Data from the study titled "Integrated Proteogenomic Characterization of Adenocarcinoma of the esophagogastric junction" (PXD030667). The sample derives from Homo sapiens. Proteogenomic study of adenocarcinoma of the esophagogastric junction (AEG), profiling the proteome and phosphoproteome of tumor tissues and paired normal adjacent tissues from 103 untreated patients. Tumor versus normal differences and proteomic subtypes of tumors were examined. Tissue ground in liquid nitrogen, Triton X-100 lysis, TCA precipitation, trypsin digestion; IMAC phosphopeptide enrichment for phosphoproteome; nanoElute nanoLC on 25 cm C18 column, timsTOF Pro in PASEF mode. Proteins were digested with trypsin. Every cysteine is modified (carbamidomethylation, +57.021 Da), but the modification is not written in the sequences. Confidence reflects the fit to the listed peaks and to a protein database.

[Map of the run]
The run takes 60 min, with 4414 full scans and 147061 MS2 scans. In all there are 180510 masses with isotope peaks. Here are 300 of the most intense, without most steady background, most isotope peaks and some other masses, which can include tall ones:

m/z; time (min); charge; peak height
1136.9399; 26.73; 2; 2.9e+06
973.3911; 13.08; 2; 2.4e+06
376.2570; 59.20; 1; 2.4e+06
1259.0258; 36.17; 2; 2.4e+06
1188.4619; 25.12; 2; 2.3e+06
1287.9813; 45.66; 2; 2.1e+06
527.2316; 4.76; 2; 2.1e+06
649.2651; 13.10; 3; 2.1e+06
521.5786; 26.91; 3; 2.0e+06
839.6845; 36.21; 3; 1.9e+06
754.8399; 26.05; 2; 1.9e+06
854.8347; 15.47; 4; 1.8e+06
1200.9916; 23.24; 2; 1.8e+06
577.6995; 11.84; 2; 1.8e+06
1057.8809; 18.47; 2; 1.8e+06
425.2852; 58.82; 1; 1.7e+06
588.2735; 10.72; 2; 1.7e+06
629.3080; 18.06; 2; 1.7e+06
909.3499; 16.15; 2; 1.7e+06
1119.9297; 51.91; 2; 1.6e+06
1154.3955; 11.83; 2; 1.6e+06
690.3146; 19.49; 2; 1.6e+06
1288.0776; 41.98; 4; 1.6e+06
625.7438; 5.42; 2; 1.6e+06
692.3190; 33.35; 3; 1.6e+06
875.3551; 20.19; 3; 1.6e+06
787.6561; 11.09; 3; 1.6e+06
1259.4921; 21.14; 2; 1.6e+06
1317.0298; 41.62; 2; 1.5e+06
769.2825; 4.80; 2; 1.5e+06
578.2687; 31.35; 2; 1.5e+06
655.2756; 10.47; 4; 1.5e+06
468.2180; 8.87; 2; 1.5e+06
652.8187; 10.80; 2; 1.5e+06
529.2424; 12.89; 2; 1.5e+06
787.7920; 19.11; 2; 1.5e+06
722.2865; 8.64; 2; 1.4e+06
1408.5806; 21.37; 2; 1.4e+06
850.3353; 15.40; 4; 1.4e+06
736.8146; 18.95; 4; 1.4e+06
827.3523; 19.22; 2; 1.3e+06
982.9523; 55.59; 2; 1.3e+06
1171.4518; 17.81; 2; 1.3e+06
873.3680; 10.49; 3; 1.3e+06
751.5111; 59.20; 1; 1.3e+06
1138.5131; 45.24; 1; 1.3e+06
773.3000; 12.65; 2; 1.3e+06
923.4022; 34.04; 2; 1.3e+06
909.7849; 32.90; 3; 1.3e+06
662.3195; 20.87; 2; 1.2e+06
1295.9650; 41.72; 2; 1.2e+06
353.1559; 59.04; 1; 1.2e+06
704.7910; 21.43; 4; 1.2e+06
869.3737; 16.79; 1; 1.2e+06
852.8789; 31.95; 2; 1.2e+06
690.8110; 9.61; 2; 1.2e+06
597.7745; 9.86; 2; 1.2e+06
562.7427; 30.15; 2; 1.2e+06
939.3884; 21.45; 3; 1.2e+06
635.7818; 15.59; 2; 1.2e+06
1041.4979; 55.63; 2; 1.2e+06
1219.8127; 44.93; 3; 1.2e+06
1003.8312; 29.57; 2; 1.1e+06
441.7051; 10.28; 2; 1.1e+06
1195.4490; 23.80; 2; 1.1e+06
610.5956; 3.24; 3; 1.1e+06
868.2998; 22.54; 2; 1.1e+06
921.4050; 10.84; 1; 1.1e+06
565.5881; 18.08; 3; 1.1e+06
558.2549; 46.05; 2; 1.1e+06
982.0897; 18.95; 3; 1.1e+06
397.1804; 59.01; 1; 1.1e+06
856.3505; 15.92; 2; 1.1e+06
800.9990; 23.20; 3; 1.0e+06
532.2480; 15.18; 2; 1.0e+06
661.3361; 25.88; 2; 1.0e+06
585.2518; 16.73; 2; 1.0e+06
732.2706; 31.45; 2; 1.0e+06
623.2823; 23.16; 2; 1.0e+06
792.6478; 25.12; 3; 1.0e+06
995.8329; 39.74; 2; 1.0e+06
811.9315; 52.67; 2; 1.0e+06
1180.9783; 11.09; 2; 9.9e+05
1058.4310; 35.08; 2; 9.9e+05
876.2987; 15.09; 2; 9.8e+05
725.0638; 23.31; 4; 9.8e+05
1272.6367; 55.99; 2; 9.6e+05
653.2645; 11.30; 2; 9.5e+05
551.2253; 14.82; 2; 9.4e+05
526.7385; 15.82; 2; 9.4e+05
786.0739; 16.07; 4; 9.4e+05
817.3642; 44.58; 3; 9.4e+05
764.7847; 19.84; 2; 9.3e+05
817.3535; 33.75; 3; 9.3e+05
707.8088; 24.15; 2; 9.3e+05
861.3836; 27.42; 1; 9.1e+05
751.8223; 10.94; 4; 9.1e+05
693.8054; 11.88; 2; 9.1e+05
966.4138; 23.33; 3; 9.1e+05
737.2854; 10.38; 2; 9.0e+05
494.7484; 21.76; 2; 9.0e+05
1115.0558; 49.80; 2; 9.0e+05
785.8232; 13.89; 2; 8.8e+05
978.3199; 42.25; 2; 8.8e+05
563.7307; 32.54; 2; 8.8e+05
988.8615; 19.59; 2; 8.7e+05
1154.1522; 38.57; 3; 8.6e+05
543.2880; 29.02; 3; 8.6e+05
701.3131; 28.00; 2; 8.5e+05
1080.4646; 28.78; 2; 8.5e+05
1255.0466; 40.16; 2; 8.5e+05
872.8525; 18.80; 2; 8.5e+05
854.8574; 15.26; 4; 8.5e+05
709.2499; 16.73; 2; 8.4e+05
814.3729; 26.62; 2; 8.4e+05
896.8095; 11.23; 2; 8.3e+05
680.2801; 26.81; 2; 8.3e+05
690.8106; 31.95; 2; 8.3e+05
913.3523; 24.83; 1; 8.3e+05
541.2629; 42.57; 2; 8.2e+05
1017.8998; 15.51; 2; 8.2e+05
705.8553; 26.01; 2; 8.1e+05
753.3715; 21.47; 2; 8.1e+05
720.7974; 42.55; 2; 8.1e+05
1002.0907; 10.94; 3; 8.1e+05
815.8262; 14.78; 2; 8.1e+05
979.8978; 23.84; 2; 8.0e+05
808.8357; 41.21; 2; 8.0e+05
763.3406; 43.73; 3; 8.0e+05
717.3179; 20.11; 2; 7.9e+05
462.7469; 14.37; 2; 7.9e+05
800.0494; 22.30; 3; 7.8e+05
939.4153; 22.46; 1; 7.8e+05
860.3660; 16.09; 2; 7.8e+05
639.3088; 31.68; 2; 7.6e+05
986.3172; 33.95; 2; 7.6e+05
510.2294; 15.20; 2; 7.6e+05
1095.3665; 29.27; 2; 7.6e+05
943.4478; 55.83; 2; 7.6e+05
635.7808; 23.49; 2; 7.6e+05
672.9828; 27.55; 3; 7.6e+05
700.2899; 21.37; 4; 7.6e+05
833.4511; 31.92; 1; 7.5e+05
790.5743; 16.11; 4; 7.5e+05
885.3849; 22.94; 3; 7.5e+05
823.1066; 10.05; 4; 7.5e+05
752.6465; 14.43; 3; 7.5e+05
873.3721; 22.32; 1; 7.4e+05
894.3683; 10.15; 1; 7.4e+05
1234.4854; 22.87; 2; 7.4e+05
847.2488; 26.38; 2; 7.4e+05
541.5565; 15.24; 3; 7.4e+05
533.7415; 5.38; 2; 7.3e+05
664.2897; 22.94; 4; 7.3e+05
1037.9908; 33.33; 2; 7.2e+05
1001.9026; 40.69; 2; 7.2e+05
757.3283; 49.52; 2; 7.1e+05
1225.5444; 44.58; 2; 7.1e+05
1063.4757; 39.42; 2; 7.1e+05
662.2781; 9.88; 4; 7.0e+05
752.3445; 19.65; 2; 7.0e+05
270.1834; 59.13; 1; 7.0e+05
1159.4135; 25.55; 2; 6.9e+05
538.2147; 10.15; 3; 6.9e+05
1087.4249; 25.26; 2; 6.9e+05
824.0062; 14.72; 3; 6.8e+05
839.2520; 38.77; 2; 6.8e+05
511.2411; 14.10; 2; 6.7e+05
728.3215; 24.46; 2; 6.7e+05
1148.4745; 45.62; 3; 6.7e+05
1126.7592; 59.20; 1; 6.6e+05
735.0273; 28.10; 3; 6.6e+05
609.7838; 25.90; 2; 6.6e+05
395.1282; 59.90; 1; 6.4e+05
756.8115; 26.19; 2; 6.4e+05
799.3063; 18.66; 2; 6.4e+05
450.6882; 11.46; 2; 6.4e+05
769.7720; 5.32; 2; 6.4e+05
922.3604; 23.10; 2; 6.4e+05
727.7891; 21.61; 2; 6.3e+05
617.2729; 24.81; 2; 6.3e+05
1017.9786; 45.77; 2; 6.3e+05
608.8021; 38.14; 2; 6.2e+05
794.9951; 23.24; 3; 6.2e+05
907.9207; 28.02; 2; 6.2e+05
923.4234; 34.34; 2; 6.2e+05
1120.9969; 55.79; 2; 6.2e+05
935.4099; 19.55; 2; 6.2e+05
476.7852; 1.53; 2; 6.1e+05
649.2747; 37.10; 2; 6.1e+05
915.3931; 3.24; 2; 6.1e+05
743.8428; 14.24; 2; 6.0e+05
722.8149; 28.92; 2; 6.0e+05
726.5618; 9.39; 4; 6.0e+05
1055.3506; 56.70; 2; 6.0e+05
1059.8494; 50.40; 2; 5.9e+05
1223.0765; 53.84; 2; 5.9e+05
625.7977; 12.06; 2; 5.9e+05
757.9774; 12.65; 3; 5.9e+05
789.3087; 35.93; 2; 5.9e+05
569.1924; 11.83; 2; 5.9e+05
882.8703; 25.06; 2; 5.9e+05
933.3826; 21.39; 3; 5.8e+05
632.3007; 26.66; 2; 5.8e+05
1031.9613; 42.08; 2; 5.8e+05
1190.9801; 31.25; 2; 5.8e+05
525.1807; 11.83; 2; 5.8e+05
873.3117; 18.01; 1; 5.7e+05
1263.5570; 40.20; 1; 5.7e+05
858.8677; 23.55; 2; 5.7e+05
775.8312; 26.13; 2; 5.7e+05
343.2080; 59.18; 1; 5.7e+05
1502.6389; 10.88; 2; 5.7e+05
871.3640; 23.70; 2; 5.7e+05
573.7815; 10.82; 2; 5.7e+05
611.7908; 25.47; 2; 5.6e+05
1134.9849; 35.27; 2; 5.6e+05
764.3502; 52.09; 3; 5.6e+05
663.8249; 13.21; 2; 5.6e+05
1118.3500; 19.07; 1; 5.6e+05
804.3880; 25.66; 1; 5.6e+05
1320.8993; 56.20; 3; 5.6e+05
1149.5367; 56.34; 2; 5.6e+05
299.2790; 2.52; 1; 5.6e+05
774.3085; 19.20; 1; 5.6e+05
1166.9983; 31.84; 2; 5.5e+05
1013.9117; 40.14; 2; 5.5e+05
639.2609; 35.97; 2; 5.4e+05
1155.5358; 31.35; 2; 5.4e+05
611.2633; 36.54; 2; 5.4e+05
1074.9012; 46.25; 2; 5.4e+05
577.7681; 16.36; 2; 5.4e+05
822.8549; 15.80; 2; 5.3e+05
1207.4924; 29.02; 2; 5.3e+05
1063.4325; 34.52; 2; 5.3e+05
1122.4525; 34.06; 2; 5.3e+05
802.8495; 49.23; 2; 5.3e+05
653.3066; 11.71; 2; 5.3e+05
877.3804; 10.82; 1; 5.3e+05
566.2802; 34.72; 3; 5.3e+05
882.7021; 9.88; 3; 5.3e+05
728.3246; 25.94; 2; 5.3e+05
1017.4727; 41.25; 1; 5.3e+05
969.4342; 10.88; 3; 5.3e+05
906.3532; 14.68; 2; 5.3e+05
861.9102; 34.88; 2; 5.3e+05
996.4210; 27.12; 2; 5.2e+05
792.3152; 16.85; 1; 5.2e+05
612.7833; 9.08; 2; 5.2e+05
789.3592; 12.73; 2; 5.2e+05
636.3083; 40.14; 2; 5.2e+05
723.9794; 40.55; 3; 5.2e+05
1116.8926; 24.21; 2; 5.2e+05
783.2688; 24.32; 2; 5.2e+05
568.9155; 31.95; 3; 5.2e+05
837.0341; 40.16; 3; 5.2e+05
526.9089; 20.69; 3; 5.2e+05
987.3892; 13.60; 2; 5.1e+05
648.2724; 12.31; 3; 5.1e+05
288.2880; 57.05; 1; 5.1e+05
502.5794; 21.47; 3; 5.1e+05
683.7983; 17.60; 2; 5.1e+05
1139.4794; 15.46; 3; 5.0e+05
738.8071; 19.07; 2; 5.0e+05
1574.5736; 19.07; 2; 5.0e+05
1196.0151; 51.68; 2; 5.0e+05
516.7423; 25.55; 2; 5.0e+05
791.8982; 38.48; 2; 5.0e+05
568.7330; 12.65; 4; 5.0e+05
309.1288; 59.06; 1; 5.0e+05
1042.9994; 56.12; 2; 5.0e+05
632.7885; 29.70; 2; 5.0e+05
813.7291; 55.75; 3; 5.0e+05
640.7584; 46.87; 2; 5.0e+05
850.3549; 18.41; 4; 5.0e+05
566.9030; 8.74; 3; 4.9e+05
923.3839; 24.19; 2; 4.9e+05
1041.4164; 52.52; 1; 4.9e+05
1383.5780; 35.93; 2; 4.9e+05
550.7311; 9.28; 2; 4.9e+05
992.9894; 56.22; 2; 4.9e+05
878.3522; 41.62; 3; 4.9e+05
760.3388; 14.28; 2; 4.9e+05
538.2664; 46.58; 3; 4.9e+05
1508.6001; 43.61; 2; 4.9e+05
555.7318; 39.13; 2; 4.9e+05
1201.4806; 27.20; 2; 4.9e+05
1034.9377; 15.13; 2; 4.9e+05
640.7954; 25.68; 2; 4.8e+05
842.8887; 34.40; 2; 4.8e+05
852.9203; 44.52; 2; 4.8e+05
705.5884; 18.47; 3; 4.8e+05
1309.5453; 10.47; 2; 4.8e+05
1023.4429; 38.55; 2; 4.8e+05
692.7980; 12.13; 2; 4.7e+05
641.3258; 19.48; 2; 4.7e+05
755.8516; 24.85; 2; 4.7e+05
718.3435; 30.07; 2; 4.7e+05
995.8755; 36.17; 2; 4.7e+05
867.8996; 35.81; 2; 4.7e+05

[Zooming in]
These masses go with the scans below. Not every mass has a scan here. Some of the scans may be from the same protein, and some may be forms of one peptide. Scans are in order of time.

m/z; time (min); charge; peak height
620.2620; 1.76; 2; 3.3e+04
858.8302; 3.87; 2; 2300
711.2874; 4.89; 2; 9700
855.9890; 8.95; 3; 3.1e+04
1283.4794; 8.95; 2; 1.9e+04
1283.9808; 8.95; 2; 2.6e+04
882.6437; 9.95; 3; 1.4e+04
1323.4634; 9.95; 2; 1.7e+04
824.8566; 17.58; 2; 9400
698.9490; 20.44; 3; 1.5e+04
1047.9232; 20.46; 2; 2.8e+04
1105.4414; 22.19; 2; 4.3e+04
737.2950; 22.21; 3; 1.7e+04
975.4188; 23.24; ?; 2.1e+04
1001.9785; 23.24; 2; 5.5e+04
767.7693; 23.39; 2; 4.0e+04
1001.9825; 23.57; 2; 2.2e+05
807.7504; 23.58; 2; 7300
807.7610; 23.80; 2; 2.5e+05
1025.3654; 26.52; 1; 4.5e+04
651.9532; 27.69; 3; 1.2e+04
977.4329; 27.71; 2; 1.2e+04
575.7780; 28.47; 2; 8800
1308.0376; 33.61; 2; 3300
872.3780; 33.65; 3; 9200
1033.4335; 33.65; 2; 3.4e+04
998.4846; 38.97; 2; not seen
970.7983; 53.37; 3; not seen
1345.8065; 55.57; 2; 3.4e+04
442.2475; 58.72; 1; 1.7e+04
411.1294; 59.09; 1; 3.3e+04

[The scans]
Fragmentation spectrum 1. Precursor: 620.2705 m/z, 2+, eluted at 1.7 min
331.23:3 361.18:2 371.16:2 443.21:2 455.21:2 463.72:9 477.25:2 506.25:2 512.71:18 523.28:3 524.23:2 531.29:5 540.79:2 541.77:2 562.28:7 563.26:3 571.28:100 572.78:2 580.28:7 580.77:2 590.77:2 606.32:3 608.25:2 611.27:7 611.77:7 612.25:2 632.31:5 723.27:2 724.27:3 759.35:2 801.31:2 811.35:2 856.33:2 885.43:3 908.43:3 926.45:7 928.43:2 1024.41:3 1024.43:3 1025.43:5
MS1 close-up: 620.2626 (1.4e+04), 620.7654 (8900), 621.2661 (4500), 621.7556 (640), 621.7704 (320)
Fragment ions: 632.31: y5, 856.33: y7 +GS[Phospho], 1024.41: y9 +PA, 512.71: y9++, 608.25: b6, 723.27: b7 +D, 926.45: y9-H3PO4, 463.72: y9-H3PO4++, 811.35: b9-H3PO4, 571.28: precursor-H3PO4++, 611.27: precursor-H2O++, 611.77: precursor-NH3++
Possible identities: {"SKPAGS[Phospho]DGERR": "99%"}
Protein: Heterogeneous nuclear ribonucleoprotein U-like protein 2 (HNRNPUL2, Q1KMD3)

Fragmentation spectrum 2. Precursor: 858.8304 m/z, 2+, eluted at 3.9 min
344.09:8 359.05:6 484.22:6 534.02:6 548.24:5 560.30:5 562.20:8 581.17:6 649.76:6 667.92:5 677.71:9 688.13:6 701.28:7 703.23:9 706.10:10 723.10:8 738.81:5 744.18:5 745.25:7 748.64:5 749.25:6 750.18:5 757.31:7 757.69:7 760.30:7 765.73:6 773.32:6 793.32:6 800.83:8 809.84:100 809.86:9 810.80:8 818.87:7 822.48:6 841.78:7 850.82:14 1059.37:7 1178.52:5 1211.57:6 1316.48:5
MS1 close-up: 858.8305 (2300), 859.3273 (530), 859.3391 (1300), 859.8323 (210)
Fragment ions: 773.32: y6, 1316.48: y11, 701.28: b7, 1059.37: b10 +DQD, 560.30: y5-H3PO4, 649.76: y11-H2O++, 738.81: y13-H3PO4++, 809.84: precursor-H3PO4++
Possible identities: {"AAEEQGDDQDSEKS[Phospho]K": "40%", "AAEEQGDDQDS[Phospho]EKSK": "30%"}
Protein: Heterogeneous nuclear ribonucleoprotein U-like protein 2 (HNRNPUL2, Q1KMD3), if the peptide is right

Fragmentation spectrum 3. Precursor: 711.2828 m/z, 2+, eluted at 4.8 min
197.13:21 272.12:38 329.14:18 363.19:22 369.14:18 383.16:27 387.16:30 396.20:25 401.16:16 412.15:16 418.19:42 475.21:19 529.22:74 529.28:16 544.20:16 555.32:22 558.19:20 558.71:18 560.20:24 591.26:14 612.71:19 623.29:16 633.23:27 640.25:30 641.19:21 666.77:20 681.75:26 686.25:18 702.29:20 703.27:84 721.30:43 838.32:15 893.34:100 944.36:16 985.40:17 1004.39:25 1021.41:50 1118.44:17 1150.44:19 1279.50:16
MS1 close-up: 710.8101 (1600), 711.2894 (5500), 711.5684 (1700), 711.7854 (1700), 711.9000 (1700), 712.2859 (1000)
Fragment ions: 363.19: y3 +SEK, 721.30: y6 +DQD, 893.34: y8 +GD, 1021.41: y9 +Q, 1150.44: y10 +E, 1279.50: y11 +E, 640.25: y11++, 272.12: b3 +AAE, 401.16: b4 +E, 529.22: b5 +Q, 944.36: b9, 1004.39: y9-NH3, 666.77: y12-H2O++, 383.16: b4-H2O, 702.29: precursor-H2O++
Possible identities: {"AAEEQGDDQDSEK": "99%"}
Protein: Heterogeneous nuclear ribonucleoprotein U-like protein 2 (HNRNPUL2, Q1KMD3)

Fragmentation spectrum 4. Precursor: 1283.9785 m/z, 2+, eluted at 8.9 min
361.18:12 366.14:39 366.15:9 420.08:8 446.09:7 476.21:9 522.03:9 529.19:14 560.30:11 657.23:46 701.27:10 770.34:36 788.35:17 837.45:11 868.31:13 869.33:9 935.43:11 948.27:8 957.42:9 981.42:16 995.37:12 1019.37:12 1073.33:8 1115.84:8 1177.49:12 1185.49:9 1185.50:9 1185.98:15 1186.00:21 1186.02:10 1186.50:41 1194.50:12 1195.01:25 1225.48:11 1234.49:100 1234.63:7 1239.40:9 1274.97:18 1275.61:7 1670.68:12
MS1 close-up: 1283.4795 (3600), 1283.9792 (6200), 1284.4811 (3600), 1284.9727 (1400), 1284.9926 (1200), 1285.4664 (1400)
Fragment ions: 361.18: y3 +GER, 476.21: y4 +D, 868.31: y8, 1019.37: y18++, 701.27: b7, 770.34: y8-H3PO4, 1194.50: y11-NH3, 1234.49: precursor-H3PO4++
Possible identities: {"AAEEQGDDQDS[Phospho]EKSKPAGS[Phospho]DGER with an M+1 precursor": "40%", "AAEEQGDDQDSEKS[Phospho]KPAGS[Phospho]DGER with an M+1 precursor": "15%"}
Protein: Heterogeneous nuclear ribonucleoprotein U-like protein 2 (HNRNPUL2, Q1KMD3), if the peptide is right

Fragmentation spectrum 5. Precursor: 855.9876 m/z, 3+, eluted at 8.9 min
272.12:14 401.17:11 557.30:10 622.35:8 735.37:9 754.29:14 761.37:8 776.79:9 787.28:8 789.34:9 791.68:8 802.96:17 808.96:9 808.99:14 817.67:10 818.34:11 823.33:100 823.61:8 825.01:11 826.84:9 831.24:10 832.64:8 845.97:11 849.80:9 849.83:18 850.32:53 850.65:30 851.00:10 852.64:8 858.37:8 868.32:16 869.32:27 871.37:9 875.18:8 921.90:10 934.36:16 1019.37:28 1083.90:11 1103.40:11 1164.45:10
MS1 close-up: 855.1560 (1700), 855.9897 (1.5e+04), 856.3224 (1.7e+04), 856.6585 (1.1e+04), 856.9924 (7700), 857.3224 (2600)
Fragment ions: 868.32: y8, 754.29: y13++, 1019.37: y18++, 272.12: b3 +AAE, 401.17: b4 +E, 849.83: b15++, 1103.40: b20++, 826.84: y15-H3PO4++, 776.79: b14-H2O++, 823.33: precursor-H3PO4+++, 850.32: precursor-NH3+++
Possible identities: {"AAEEQGDDQDSEKS[Phospho]KPAGS[Phospho]DGER": "55%", "AAEEQGDDQDS[Phospho]EKSKPAGS[Phospho]DGER": "35%"}
Protein: Heterogeneous nuclear ribonucleoprotein U-like protein 2 (HNRNPUL2, Q1KMD3)

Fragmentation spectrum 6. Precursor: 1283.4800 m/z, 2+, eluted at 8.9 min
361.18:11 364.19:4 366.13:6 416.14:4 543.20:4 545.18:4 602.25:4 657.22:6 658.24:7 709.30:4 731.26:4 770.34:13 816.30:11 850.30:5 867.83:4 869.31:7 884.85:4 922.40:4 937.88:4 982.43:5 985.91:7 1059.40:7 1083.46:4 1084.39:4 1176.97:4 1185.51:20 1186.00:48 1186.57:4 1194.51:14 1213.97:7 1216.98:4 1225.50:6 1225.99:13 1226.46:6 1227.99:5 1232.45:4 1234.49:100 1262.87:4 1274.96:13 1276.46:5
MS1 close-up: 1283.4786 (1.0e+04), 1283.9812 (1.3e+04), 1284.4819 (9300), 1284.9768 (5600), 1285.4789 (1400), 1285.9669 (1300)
Fragment ions: 361.18: y3 +GER, 1083.46: y10, 816.30: b8, 1059.40: b10 +QD, 602.25: y6-H3PO4, 770.34: y8-H3PO4, 850.30: y8-H2O, 1194.51: y11-NH3, 1234.49: precursor-H3PO4++, 1274.96: precursor-NH3++, 416.14: int QGDD
Possible identities: {"AAEEQGDDQDS[Phospho]EKSKPAGS[Phospho]DGER": "50%", "AAEEQGDDQDSEKS[Phospho]KPAGS[Phospho]DGER": "35%"}
Protein: Heterogeneous nuclear ribonucleoprotein U-like protein 2 (HNRNPUL2, Q1KMD3)

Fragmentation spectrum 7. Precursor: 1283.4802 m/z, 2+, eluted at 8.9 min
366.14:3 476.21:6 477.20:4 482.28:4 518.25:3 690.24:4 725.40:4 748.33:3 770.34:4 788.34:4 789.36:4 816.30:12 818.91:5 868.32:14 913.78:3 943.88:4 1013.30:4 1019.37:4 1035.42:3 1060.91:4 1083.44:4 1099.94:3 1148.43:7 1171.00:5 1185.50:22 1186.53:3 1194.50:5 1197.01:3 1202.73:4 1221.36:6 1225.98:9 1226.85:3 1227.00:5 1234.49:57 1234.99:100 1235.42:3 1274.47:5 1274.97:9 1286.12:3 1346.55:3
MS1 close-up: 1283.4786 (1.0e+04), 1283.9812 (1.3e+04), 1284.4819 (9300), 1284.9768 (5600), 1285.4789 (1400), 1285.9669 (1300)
Fragment ions: 476.21: y4, 868.32: y8, 1083.44: y10 +SK, 1019.37: y18++, 816.30: b8, 770.34: y8-H3PO4, 1194.50: y11-NH3, 1234.49: precursor-H3PO4++, 1274.47: precursor-H2O++, 1274.97: precursor-NH3++, 1234.99: precursor-H3PO4++ iso1
Possible identities: {"AAEEQGDDQDS[Phospho]EKSKPAGS[Phospho]DGER": "50%", "AAEEQGDDQDSEKS[Phospho]KPAGS[Phospho]DGER": "5%"}
Protein: Heterogeneous nuclear ribonucleoprotein U-like protein 2 (HNRNPUL2, Q1KMD3), if the peptide is right

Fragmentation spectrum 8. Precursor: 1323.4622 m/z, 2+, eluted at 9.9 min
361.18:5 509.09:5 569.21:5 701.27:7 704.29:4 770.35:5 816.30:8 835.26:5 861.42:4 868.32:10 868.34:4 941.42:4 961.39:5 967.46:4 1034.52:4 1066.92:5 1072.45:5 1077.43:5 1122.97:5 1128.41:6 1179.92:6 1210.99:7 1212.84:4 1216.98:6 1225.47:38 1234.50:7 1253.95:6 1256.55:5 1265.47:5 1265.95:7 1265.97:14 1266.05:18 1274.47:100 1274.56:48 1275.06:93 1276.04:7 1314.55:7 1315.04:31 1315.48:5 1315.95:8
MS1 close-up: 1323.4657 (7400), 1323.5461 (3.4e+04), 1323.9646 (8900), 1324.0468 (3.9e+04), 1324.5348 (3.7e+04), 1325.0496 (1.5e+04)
Fragment ions: 361.18: y3 +GER, 868.32: y8, 701.27: b7, 816.30: b8 +D, 770.35: y8-H3PO4, 569.21: b6-NH3, 1128.41: b11-H3PO4, 1274.47: precursor-H3PO4++
Possible identities: {"AAEEQGDDQDS[Phospho]EKS[Phospho]KPAGS[Phospho]DGER": "55%"}
Protein: Heterogeneous nuclear ribonucleoprotein U-like protein 2 (HNRNPUL2, Q1KMD3), if the peptide is right

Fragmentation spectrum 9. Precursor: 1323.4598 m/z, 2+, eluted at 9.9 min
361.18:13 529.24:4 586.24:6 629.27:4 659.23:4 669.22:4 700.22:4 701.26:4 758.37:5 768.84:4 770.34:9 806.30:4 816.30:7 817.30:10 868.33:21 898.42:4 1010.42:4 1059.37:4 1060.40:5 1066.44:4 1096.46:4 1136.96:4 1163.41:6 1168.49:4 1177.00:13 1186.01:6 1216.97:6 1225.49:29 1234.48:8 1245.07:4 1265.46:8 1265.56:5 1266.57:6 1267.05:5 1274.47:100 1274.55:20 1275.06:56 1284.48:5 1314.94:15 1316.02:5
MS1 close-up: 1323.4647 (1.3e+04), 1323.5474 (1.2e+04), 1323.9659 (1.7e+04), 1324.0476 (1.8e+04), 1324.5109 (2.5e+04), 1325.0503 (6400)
Fragment ions: 361.18: y3 +GER, 700.22: y6 +GS[Phospho]D, 868.33: y8 +PA, 1163.41: y10 +S[Phospho]K, 586.24: b6, 701.26: b7 +D, 816.30: b8 +D, 1059.37: b10 +QD, 770.34: y8-H3PO4, 898.42: y9-H3PO4, 1274.47: precursor-H3PO4++, 1314.94: precursor-NH3++
Possible identities: {"AAEEQGDDQDS[Phospho]EKS[Phospho]KPAGS[Phospho]DGER": "85%"}
Protein: Heterogeneous nuclear ribonucleoprotein U-like protein 2 (HNRNPUL2, Q1KMD3)

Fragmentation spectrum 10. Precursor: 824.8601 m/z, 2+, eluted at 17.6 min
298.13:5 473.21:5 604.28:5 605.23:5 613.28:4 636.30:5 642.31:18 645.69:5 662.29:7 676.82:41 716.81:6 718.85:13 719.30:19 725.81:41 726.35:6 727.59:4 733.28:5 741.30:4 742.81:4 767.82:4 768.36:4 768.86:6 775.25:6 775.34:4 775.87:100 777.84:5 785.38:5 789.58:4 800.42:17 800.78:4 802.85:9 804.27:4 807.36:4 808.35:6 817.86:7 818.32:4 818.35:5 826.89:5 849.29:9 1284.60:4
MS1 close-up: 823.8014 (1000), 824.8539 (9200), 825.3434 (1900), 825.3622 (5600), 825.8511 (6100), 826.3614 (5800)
Fragment ions: 800.42: y7, 642.31: y12++, 725.81: y13++ +S[Phospho], 605.23: b6, 849.29: b8 +ED, 676.82: y13-H3PO4++, 716.81: y13-H2O++, 775.87: precursor-H3PO4++, 298.13: int PEA
Possible identities: {"TPS[Phospho]PAAEDAREPEAK": "90%"}
Protein: Symplekin (SYMPK, Q92797)

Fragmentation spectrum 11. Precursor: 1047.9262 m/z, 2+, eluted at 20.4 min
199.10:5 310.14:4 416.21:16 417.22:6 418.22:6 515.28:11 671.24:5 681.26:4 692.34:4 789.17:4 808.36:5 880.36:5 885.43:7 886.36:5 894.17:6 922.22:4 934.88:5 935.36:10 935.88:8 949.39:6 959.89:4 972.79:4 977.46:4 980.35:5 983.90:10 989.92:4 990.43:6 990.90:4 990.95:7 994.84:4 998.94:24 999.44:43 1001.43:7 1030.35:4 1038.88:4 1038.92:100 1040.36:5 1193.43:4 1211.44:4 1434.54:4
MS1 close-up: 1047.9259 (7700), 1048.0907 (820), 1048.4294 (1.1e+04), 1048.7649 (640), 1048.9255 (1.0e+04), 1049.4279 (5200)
Fragment ions: 416.21: y4, 515.28: y5 +V, 885.43: y9, 934.88: y17++, 998.94: precursor-H3PO4++, 1038.92: precursor-H2O++, 999.44: precursor-H3PO4++ iso1
Possible identities: {"EPEERSGDET[Phospho]PGSEVPGDK": "30%", "EPEERS[Phospho]GDETPGSEVPGDK": "30%"}
Protein: Heterogeneous nuclear ribonucleoprotein U-like protein 2 (HNRNPUL2, Q1KMD3), if the peptide is right

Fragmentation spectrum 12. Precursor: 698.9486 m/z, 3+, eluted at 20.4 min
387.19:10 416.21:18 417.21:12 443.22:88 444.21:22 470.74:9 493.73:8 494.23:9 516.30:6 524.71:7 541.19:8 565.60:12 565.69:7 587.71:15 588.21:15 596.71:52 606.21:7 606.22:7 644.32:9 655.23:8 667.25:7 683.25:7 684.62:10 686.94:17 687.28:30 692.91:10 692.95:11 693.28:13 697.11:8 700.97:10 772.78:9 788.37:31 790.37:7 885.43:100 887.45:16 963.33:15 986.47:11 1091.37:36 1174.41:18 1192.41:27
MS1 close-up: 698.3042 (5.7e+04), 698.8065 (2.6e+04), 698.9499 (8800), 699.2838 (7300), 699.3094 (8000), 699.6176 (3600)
Fragment ions: 416.21: y4, 644.32: y6 +EV, 788.37: y8 +GS, 885.43: y9 +P, 443.22: y9++, 986.47: y10 +T, 1091.37: b9-H2O, 1192.41: b10-H2O, 596.71: b10-H2O++, 692.95: precursor-H2O+++, 693.28: precursor-NH3+++
Possible identities: {"EPEERS[Phospho]GDETPGSEVPGDK": "90%"}
Protein: Heterogeneous nuclear ribonucleoprotein U-like protein 2 (HNRNPUL2, Q1KMD3)

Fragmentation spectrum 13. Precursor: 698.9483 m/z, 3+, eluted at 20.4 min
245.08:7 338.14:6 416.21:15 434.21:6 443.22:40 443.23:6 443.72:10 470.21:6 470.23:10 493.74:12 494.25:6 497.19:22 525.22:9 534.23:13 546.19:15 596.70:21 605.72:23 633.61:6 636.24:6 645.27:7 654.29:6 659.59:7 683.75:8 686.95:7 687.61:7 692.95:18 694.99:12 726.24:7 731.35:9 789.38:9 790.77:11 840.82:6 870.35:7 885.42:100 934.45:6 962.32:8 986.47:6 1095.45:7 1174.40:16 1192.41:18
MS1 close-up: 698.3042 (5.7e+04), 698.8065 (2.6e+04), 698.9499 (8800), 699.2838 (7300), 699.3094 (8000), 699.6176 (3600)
The same precursor as scan 12 and at about the same time. The peaks in common include scan 12's y4, y9, y9++ and y10.
Fragment ions: 416.21: y4, 731.35: y7 +SEV, 885.42: y9 +PG, 443.22: y9++, 986.47: y10 +T, 493.74: y10++, 870.35: y16++, 605.72: b10++, 434.21: y9-H2O++, 962.32: b8-H2O, 546.19: b9-H2O++, 1192.41: b10-H2O, 596.70: b10-H2O++
Possible identities: {"EPEERS[Phospho]GDETPGSEVPGDK": "90%"}
Protein: Heterogeneous nuclear ribonucleoprotein U-like protein 2 (HNRNPUL2, Q1KMD3)

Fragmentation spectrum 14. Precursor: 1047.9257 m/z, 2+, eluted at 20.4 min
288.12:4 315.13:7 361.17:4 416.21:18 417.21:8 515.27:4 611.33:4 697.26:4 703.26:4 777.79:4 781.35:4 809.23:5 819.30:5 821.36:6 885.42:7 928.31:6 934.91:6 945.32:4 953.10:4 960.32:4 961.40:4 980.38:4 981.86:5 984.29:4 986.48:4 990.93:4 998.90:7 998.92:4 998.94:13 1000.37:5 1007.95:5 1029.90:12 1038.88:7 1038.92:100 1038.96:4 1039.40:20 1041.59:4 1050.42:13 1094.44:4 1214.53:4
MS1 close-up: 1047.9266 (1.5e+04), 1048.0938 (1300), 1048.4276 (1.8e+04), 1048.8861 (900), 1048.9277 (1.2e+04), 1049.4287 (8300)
Same neutral mass as scan 12, in a different charge state and at about the same time. Recurring here: scan 12's y4, y9 and y10.
Fragment ions: 416.21: y4, 515.27: y5 +V, 885.42: y9, 986.48: y10 +T, 821.36: y16-H3PO4++, 998.94: precursor-H3PO4++, 1038.92: precursor-H2O++, 1039.40: precursor-NH3++
Possible identities: {"EPEERS[Phospho]GDETPGSEVPGDK": "55%", "EPEERSGDET[Phospho]PGSEVPGDK": "15%"}
Protein: Heterogeneous nuclear ribonucleoprotein U-like protein 2 (HNRNPUL2, Q1KMD3), if the peptide is right

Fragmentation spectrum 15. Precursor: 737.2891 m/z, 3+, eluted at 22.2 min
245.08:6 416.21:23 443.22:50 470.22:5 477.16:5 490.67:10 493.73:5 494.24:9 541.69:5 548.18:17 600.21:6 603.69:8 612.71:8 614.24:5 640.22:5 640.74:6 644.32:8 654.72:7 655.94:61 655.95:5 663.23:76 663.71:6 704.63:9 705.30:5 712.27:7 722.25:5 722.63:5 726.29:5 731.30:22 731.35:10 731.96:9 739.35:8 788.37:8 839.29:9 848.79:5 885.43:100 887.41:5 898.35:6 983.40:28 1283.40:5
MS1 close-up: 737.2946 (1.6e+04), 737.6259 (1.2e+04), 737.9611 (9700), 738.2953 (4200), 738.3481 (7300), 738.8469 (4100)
Relative to scan 12, the neutral mass is about 115.02 Da heavier. The peaks in common include scan 12's y4, y6, y8, y9 and y9++.
Fragment ions: 416.21: y4, 644.32: y6 +EV, 731.35: y7 +S, 788.37: y8 +G, 885.43: y9 +P, 443.22: y9++, 493.73: y10++ +T, 983.40: y18++, 655.94: y18+++, 245.08: b2 +DE, 600.21: b5 +PEE, 490.67: b8++ +RS[Phospho]G, 548.18: b9++ +D, 612.71: b10++ +E, 663.23: b11++ +T, 603.69: b10-H2O++, 614.24: b11-H3PO4++, 654.72: b11-NH3++, 839.29: b15-H2O++, 704.63: precursor-H3PO4+++, 731.30: precursor-H2O+++, 470.22: int PGSEV
Possible identities: {"DEPEERS[Phospho]GDETPGSEVPGDK": "98%"}
Protein: Heterogeneous nuclear ribonucleoprotein U-like protein 2 (HNRNPUL2, Q1KMD3)

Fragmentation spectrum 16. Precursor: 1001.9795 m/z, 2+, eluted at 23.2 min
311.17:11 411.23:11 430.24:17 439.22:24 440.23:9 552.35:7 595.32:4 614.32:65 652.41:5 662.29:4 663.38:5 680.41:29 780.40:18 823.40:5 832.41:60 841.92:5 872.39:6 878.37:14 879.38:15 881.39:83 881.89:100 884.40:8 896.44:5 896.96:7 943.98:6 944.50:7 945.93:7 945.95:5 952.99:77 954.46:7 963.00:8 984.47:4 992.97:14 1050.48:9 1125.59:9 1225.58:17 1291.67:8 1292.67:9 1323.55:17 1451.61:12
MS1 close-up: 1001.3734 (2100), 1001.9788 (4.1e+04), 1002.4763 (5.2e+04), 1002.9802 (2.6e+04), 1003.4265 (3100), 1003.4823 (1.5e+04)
Fragment ions: 430.24: y4, 614.32: y6 +PS, 878.37: y8 +PS[Phospho], 1323.55: y13, 662.29: y13++, 1451.61: y15 +GA, 881.39: y19++, 552.35: b6, 680.41: b8 +GA, 1125.59: b13, 780.40: y8-H3PO4, 954.46: y10-H3PO4, 1225.58: y13-H3PO4, 832.41: y19-H3PO4++, 872.39: y19-H2O++, 896.44: y20-H3PO4++, 663.38: b8-NH3, 1291.67: b15-H3PO4, 652.41: a8, 952.99: precursor-H3PO4++, 992.97: precursor-H2O++, 311.17: int PGGV, 879.38: y8 iso1, 881.89: y19++ iso1, 1292.67: b15-H3PO4 iso1
Possible identities: {"LKPGGVGAPSSSSPS[Phospho]PSPSAR": "85%"}
Protein: Symplekin (SYMPK, Q92797)

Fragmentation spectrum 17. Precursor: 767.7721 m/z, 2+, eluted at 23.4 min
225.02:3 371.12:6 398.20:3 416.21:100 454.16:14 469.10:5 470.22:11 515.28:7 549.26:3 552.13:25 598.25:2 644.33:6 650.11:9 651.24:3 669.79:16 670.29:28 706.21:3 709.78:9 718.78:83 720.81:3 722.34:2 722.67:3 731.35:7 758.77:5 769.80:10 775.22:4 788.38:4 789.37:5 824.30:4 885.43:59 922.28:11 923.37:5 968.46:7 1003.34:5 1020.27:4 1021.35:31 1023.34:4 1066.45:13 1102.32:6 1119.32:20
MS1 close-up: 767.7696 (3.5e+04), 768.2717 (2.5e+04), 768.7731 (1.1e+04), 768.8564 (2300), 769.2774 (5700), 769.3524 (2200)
Against scan 13, this peptide measures about 560.29 Da lighter. Recurring here: scan 13's y4, y7 and y9.
Fragment ions: 416.21: y4, 515.28: y5 +V, 644.33: y6 +E, 731.35: y7 +S, 788.38: y8 +G, 885.43: y9 +P, 1066.45: y10 +T[Phospho], 598.25: y11++ +E, 225.02: b2 +S[Phospho]G, 469.10: b4 +DE, 650.11: b5 +T[Phospho], 1020.27: b9, 1119.32: b10 +V, 398.20: y4-H2O, 968.46: y10-H3PO4, 549.26: y11-H3PO4++, 371.12: b4-H3PO4, 552.13: b5-H3PO4, 706.21: b7-H3PO4, 922.28: b9-H3PO4, 1021.35: b10-H3PO4, 718.78: precursor-H3PO4++, 758.77: precursor-H2O++, 470.22: int PGSEV
Possible identities: {"S[Phospho]GDET[Phospho]PGSEVPGDK": "99%"}
Protein: Heterogeneous nuclear ribonucleoprotein U-like protein 2 (HNRNPUL2, Q1KMD3)

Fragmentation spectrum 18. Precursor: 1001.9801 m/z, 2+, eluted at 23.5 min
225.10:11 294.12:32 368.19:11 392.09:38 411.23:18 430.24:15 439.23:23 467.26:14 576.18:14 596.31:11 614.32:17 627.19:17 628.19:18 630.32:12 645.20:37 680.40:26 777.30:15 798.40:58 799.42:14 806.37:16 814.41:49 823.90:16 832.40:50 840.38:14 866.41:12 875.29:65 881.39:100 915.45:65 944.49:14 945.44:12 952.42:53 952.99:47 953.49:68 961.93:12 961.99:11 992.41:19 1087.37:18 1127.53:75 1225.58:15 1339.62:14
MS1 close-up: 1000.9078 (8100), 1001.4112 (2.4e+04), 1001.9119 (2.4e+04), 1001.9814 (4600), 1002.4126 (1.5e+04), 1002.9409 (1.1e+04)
Same precursor as scan 16 and at about the same time. A modification may sit on another residue here, which would move the fragments between the two sites. Shared peaks include that scan's b8, y4, y6 and y19++.
Fragment ions: 430.24: y4, 614.32: y6 +PS, 798.40: y8 +PS, 881.39: y19++, 945.44: y20++ +K, 680.40: b8, 596.31: y6-H2O, 1225.58: y13-H3PO4, 832.40: y19-H3PO4++, 952.99: precursor-H3PO4++, 368.19: int PGGVG, 953.49: precursor-H3PO4++ iso1
Possible identities: {"LKPGGVGAPSSSS[Phospho]PSPSPSAR": "60%", "LKPGGVGAPSSS[Phospho]SPSPSPSAR": "10%", "LKPGGVGAPSS[Phospho]SSPSPSPSAR": "10%", "LKPGGVGAPS[Phospho]SSSPSPSPSAR": "10%"}
Protein: Symplekin (SYMPK, Q92797)

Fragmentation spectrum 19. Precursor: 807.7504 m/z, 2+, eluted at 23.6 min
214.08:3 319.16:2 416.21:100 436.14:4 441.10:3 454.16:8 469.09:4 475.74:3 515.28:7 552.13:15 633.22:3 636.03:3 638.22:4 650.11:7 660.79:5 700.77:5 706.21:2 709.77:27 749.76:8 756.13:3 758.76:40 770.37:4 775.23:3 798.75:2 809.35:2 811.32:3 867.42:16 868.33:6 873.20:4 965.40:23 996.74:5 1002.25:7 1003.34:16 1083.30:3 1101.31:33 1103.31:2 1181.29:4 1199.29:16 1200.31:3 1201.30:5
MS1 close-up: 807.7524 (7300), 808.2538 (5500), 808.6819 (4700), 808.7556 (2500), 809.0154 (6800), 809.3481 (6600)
Compared with scan 17, the neutral mass is about 79.96 Da heavier. The peaks in common include scan 17's b4, b5, y4 and y5. Moved by the same mass, divided by the ion's charge: that scan's b10 to 1199.29, y7 to 811.32, y8 to 868.33, y9 to 965.40, y11++ to 638.22.
Fragment ions: 319.16: y3 +GDK, 416.21: y4 +P, 515.28: y5 +V, 811.32: y7 +S[Phospho]E, 868.33: y8 +G, 965.40: y9 +P, 638.22: y11++ +ET[Phospho], 469.09: b4, 650.11: b5 +T[Phospho], 1199.29: b10, 770.37: y8-H3PO4, 867.42: y9-H3PO4, 552.13: b5-H3PO4, 873.20: b8-H3PO4, 1002.25: b9-H3PO4, 1101.31: b10-H3PO4, 758.76: precursor-H3PO4++, 798.75: precursor-H2O++
Possible identities: {"S[Phospho]GDET[Phospho]PGS[Phospho]EVPGDK": "95%"}
Protein: Heterogeneous nuclear ribonucleoprotein U-like protein 2 (HNRNPUL2, Q1KMD3)

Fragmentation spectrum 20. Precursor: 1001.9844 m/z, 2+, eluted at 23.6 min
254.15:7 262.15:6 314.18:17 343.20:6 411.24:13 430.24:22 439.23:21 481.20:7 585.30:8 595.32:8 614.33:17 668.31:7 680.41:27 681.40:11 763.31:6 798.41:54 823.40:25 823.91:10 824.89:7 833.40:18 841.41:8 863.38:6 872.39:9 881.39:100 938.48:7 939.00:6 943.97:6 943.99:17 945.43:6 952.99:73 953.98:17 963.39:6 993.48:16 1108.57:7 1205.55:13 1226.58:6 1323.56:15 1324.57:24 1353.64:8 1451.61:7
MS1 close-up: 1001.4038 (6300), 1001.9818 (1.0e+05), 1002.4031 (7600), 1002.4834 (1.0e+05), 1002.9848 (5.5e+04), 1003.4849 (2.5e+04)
The same precursor as scan 16 and at about the same time. A modification may sit on another residue here, which would move the fragments between the two sites. Shared peaks include that scan's b8, y4, y6, y13, y15 and y19++.
Fragment ions: 430.24: y4, 614.33: y6 +PS, 798.41: y8 +PS, 1323.56: y13, 1451.61: y15 +GA, 881.39: y19++, 945.43: y20++ +K, 680.41: b8, 1205.55: b13, 1353.64: y15-H3PO4, 872.39: y19-H2O++, 952.99: precursor-H3PO4++, 993.48: precursor-NH3++, 439.23: int PGGVGA, 1324.57: y13 iso1
Possible identities: {"LKPGGVGAPSSSS[Phospho]PSPSPSAR": "60%", "LKPGGVGAPSS[Phospho]SSPSPSPSAR": "15%", "LKPGGVGAPS[Phospho]SSSPSPSPSAR": "10%", "LKPGGVGAPSSS[Phospho]SPSPSPSAR": "5%"}
Protein: Symplekin (SYMPK, Q92797)

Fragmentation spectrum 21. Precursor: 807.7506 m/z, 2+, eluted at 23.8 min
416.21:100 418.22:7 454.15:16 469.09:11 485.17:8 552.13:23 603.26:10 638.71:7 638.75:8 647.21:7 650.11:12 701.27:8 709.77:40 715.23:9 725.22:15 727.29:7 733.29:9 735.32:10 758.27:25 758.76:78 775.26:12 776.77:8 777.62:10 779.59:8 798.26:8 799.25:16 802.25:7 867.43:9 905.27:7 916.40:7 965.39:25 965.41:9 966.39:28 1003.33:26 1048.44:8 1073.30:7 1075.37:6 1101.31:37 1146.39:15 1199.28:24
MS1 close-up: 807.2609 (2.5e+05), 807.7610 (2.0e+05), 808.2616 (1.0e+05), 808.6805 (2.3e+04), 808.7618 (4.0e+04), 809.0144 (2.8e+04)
Same precursor as scan 19 and at about the same time. The peaks in common include scan 19's b4, b5, b10, y4 and y9.
Fragment ions: 416.21: y4, 965.39: y9, 1146.39: y10 +T[Phospho], 469.09: b4, 650.11: b5 +T[Phospho], 1199.28: b10, 867.43: y9-H3PO4, 1048.44: y10-H3PO4, 715.23: y13-H2O++, 552.13: b5-H3PO4, 1101.31: b10-H3PO4, 758.76: precursor-H3PO4++, 799.25: precursor-NH3++, 966.39: y9 iso1
Possible identities: {"S[Phospho]GDET[Phospho]PGS[Phospho]EVPGDK": "55%"}
Protein: Heterogeneous nuclear ribonucleoprotein U-like protein 2 (HNRNPUL2, Q1KMD3), if the peptide is right

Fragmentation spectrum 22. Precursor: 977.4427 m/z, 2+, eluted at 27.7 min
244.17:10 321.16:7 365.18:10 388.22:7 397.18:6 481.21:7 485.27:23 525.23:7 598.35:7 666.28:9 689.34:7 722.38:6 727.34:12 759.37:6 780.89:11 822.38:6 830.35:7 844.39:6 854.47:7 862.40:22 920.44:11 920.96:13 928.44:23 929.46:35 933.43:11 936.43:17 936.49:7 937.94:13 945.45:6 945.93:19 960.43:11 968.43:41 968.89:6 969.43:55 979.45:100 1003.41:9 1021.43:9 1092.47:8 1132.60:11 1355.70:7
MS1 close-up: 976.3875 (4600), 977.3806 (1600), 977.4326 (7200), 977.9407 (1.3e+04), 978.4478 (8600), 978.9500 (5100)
Fragment ions: 365.18: y3 +AM[Oxidation]K, 666.28: y6 +GED, 862.40: y8 +PV, 933.43: y9 +A, 1021.43: b8, 1092.47: b9 +A, 844.39: y8-H2O, 397.18: b3-H2O, 1003.41: b8-H2O, 928.44: precursor-H3PO4++, 968.43: precursor-H2O++
Possible identities: {"EERS[Phospho]PQTLAPVGEDAM[Oxidation]K": "65%", "EERSPQT[Phospho]LAPVGEDAM[Oxidation]K": "25%"}
Protein: Symplekin (SYMPK, Q92797)

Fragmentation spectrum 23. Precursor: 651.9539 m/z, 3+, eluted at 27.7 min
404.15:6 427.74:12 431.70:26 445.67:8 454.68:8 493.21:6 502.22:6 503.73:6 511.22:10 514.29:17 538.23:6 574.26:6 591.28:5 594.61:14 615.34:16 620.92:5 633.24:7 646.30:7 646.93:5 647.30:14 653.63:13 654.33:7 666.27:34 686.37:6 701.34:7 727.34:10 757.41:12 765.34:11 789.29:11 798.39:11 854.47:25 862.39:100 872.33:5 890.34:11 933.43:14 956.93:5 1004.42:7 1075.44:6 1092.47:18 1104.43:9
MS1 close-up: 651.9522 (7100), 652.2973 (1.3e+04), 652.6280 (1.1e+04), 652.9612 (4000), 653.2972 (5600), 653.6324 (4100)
Fragment ions: 666.27: y6, 765.34: y7 +V, 862.39: y8 +P, 431.70: y8++, 933.43: y9 +A, 404.15: b6++, 454.68: b7++ +T, 511.22: b8++ +L, 1092.47: b9 +A, 701.34: y7-CH4SO, 789.29: b6-H2O, 890.34: b7-H2O, 445.67: b7-H2O++, 1004.42: b8-NH3, 502.22: b8-H2O++, 1075.44: b9-NH3, 538.23: b9-NH3++
Possible identities: {"EERS[Phospho]PQTLAPVGEDAM[Oxidation]K": "85%", "EERSPQT[Phospho]LAPVGEDAM[Oxidation]K": "5%"}
Protein: Symplekin (SYMPK, Q92797)

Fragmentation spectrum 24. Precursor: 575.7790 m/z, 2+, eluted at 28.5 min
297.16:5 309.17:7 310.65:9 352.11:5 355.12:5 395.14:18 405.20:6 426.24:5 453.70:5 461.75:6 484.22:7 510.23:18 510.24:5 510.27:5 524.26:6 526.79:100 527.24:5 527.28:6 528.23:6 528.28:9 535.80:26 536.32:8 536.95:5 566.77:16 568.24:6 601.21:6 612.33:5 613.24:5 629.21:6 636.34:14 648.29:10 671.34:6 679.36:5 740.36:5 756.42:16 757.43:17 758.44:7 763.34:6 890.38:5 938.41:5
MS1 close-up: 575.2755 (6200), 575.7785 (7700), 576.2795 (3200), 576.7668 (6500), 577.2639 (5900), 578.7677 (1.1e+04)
Fragment ions: 756.42: y6, 395.14: b3 +ARS[Phospho], 648.29: b5 +PR, 453.70: b7++ +EE, 510.23: b8++ +I, 297.16: b3-H3PO4, 679.36: b6-H3PO4, 526.79: precursor-H3PO4++, 566.77: precursor-H2O++
Possible identities: {"ARS[Phospho]PREEIL": "98%"}
Protein: Dyslexia-associated protein KIAA0319-like protein (KIAA0319L, Q8IZA0)

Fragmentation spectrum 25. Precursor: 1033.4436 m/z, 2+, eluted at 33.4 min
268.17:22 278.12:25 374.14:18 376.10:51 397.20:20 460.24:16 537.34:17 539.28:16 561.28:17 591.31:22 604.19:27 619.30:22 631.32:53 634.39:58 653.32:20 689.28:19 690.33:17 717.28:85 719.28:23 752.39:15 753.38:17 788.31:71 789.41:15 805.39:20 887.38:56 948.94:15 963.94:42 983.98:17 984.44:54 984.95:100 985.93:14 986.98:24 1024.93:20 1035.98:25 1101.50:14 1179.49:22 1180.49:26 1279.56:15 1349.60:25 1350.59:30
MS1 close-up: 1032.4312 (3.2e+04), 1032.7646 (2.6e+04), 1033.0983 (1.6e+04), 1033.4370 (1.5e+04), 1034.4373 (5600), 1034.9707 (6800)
Fragment ions: 631.32: y6, 805.39: y8 +SS, 1179.49: y12, 1349.60: y14 +AV, 376.10: b3 +AHS[Phospho], 604.19: b5 +PM, 717.28: b6 +I, 788.31: b7 +A, 887.38: b8 +V, 948.94: y19-H3PO4++, 619.30: b6-H3PO4, 690.33: b7-H3PO4, 789.41: b8-H3PO4, 689.28: a6, 984.44: precursor-H3PO4++, 1024.93: precursor-NH3++, 984.95: precursor-H3PO4++ iso1, 1180.49: y12 iso1, 1350.59: y14 iso1
Possible identities: {"AHS[Phospho]PMIAVGSDDSSPNAMAK": "90%"}
Protein: Nucleoporin SEH1 (SEH1L, Q96EE3)

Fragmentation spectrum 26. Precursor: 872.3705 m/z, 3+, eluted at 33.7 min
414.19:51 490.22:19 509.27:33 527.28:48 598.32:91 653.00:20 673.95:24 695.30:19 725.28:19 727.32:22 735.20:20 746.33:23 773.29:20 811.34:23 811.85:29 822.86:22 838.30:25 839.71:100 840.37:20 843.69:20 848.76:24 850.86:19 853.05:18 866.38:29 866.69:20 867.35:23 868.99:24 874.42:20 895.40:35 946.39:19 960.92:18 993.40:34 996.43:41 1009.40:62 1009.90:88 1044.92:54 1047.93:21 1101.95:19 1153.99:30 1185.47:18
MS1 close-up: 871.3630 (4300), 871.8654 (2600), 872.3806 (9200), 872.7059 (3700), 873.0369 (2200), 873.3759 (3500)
Fragment ions: 490.22: y4, 993.40: y9, 725.28: y12++ +M[Oxidation]KT[Phospho], 1009.40: y18++, 1044.92: y19++ +A, 414.19: b4, 527.28: b5 +L, 598.32: b6 +A, 811.85: b15++, 1185.47: b22++, 509.27: b5-H2O, 839.71: precursor-H3PO4+++, 866.38: precursor-H2O+++, 866.69: precursor-NH3+++, 1009.90: y18++ iso1
Possible identities: {"SPQTLAPVGEDAM[Oxidation]KT[Phospho]PS[Phospho]PAAEDAR": "90%"}
Protein: Symplekin (SYMPK, Q92797)

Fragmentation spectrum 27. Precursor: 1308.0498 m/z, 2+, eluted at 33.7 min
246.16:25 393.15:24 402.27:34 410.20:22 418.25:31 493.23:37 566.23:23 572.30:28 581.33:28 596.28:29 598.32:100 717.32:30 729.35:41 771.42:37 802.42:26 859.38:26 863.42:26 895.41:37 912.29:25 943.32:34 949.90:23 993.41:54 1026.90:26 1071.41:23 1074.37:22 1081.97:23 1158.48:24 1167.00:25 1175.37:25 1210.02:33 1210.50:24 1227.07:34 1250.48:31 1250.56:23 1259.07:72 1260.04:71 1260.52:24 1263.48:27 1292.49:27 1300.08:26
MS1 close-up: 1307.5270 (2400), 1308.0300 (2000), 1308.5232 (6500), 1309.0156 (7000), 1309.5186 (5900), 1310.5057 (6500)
Fragment ions: 246.16: y2 +AR, 729.35: y7, 993.41: y9 +PS[Phospho], 895.41: y9-H3PO4, 1158.48: b11-NH3, 1259.07: precursor-H3PO4++
Possible identities: {"S[Phospho]PQTLAPVGEDAM[Oxidation]KTPS[Phospho]PAAEDAR": "45%", "SPQTLAPVGEDAM[Oxidation]KT[Phospho]PS[Phospho]PAAEDAR": "10%"}
Protein: Symplekin (SYMPK, Q92797), if the peptide is right

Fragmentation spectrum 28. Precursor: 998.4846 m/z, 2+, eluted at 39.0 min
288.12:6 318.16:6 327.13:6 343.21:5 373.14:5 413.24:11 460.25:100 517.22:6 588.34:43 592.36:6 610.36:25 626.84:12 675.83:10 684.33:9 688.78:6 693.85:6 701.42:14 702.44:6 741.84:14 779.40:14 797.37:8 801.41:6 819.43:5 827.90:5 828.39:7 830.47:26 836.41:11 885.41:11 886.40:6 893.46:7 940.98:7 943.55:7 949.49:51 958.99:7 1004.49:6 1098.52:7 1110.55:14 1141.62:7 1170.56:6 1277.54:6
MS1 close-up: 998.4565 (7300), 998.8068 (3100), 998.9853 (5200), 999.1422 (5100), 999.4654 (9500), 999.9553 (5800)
Fragment ions: 460.25: y4, 588.34: y5 +K, 701.42: y6 +L, 830.47: y7 +E, 943.55: y8 +L, 1110.55: y9 +S[Phospho], 684.33: y11++ +QE, 741.84: y12++ +D, 413.24: b4, 886.40: b8, 1141.62: y10-H3PO4, 836.41: y15-H3PO4++, 1277.54: b11-H2O, 949.49: precursor-H3PO4++, 373.14: int DQE
Possible identities: {"ILDATDQES[Phospho]LELKPTSR": "99%"}
Protein: Dyslexia-associated protein KIAA0319-like protein (KIAA0319L, Q8IZA0)

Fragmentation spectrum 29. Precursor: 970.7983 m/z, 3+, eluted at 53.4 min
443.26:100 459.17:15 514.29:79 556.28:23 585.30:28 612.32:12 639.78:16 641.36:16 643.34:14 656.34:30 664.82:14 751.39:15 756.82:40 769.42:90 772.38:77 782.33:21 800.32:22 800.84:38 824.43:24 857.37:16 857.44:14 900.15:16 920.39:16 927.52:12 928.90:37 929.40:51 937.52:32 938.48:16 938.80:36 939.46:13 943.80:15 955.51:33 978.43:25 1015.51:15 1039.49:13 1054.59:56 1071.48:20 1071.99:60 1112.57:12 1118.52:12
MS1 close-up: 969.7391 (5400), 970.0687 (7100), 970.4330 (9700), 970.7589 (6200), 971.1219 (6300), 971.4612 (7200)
Fragment ions: 443.26: y4, 514.29: y5 +A, 643.34: y6 +E, 772.38: y7 +E, 556.28: y10++ +PLE, 639.78: y11++ +S[Phospho], 756.82: y13++ +SM[Oxidation], 800.32: y14++ +S, 928.90: y17++ +GSL, 978.43: y18++ +V, 1071.48: y20++ +SV, 585.30: b6, 656.34: b7 +A, 769.42: b8 +I, 955.51: b10 +SV, 1054.59: b11 +V, 920.39: y17-NH3++, 1039.49: y20-CH4SO++, 937.52: b10-H2O, 938.48: b10-NH3, 927.52: a10, 459.17: int EEEA, 929.40: y17++ iso1
Possible identities: {"LSAQGQAISVVGSLSSM[Oxidation]S[Phospho]PLEEEAPQAK": "80%", "LSAQGQAISVVGSLSS[Phospho]M[Oxidation]SPLEEEAPQAK": "5%"}
Protein: Symplekin (SYMPK, Q92797)

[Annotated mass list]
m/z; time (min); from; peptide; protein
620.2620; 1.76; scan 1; SKPAGS[Phospho]DGERR; HNRNPUL2
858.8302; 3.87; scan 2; AAEEQGDDQDSEKS[Phospho]K (only a guess); HNRNPUL2, if the peptide is right
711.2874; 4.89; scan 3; AAEEQGDDQDSEK; HNRNPUL2
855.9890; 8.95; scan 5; AAEEQGDDQDSEKS[Phospho]KPAGS[Phospho]DGER (site uncertain); HNRNPUL2
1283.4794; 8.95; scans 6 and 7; AAEEQGDDQDS[Phospho]EKSKPAGS[Phospho]DGER (site uncertain); HNRNPUL2
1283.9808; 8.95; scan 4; AAEEQGDDQDS[Phospho]EKSKPAGS[Phospho]DGER with an M+1 precursor (only a guess); HNRNPUL2, if the peptide is right
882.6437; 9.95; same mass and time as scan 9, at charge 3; AAEEQGDDQDS[Phospho]EKS[Phospho]KPAGS[Phospho]DGER; HNRNPUL2
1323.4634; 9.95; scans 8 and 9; AAEEQGDDQDS[Phospho]EKS[Phospho]KPAGS[Phospho]DGER; HNRNPUL2
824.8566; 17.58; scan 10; TPS[Phospho]PAAEDAREPEAK; SYMPK
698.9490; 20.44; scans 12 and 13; EPEERS[Phospho]GDETPGSEVPGDK; HNRNPUL2
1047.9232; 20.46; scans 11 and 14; EPEERS[Phospho]GDETPGSEVPGDK (uncertain); HNRNPUL2, if the peptide is right
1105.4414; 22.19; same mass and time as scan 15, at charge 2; DEPEERS[Phospho]GDETPGSEVPGDK; HNRNPUL2
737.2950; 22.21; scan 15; DEPEERS[Phospho]GDETPGSEVPGDK; HNRNPUL2
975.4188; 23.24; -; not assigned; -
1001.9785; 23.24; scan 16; LKPGGVGAPSSSSPS[Phospho]PSPSAR; SYMPK
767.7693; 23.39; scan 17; S[Phospho]GDET[Phospho]PGSEVPGDK; HNRNPUL2
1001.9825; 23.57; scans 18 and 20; LKPGGVGAPSSSS[Phospho]PSPSPSAR (site uncertain); SYMPK
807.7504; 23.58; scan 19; S[Phospho]GDET[Phospho]PGS[Phospho]EVPGDK; HNRNPUL2
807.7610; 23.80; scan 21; S[Phospho]GDET[Phospho]PGS[Phospho]EVPGDK (uncertain); HNRNPUL2, if the peptide is right
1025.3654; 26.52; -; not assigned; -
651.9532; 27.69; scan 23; EERS[Phospho]PQTLAPVGEDAM[Oxidation]K (site uncertain); SYMPK
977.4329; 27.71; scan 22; EERS[Phospho]PQTLAPVGEDAM[Oxidation]K (site uncertain); SYMPK
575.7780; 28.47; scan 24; ARS[Phospho]PREEIL; KIAA0319L
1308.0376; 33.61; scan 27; S[Phospho]PQTLAPVGEDAM[Oxidation]KTPS[Phospho]PAAEDAR (only a guess); SYMPK, if the peptide is right
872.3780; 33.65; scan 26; SPQTLAPVGEDAM[Oxidation]KT[Phospho]PS[Phospho]PAAEDAR; SYMPK
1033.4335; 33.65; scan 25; AHS[Phospho]PMIAVGSDDSSPNAMAK; SEH1L
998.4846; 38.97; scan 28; ILDATDQES[Phospho]LELKPTSR; KIAA0319L
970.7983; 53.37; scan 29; LSAQGQAISVVGSLSSM[Oxidation]S[Phospho]PLEEEAPQAK (site uncertain); SYMPK
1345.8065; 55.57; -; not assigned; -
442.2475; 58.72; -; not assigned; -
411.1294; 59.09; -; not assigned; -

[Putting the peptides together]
- Scans 1, 3, 5, 6, 9, 12, 13, 15, 17 and 19: 6 peptides of Heterogeneous nuclear ribonucleoprotein U-like protein 2 (HNRNPUL2, Q1KMD3). These scans cover residues 155-198 of its 747 residues. Scans 2, 4, 7, 8, 11, 14 and 21 may belong here too.
- Scans 10, 16, 18, 20, 22, 23, 26 and 29: 5 peptides of Symplekin (SYMPK, Q92797). These scans cover residues 493-520, 1159-1179 and 1240-1271 of its 1274 residues. Scan 27 may belong here too.
- Scans 24 and 28: 2 peptides of Dyslexia-associated protein KIAA0319-like protein (KIAA0319L, Q8IZA0). These scans cover residues 970-986 and 1041-1049 of its 1049 residues.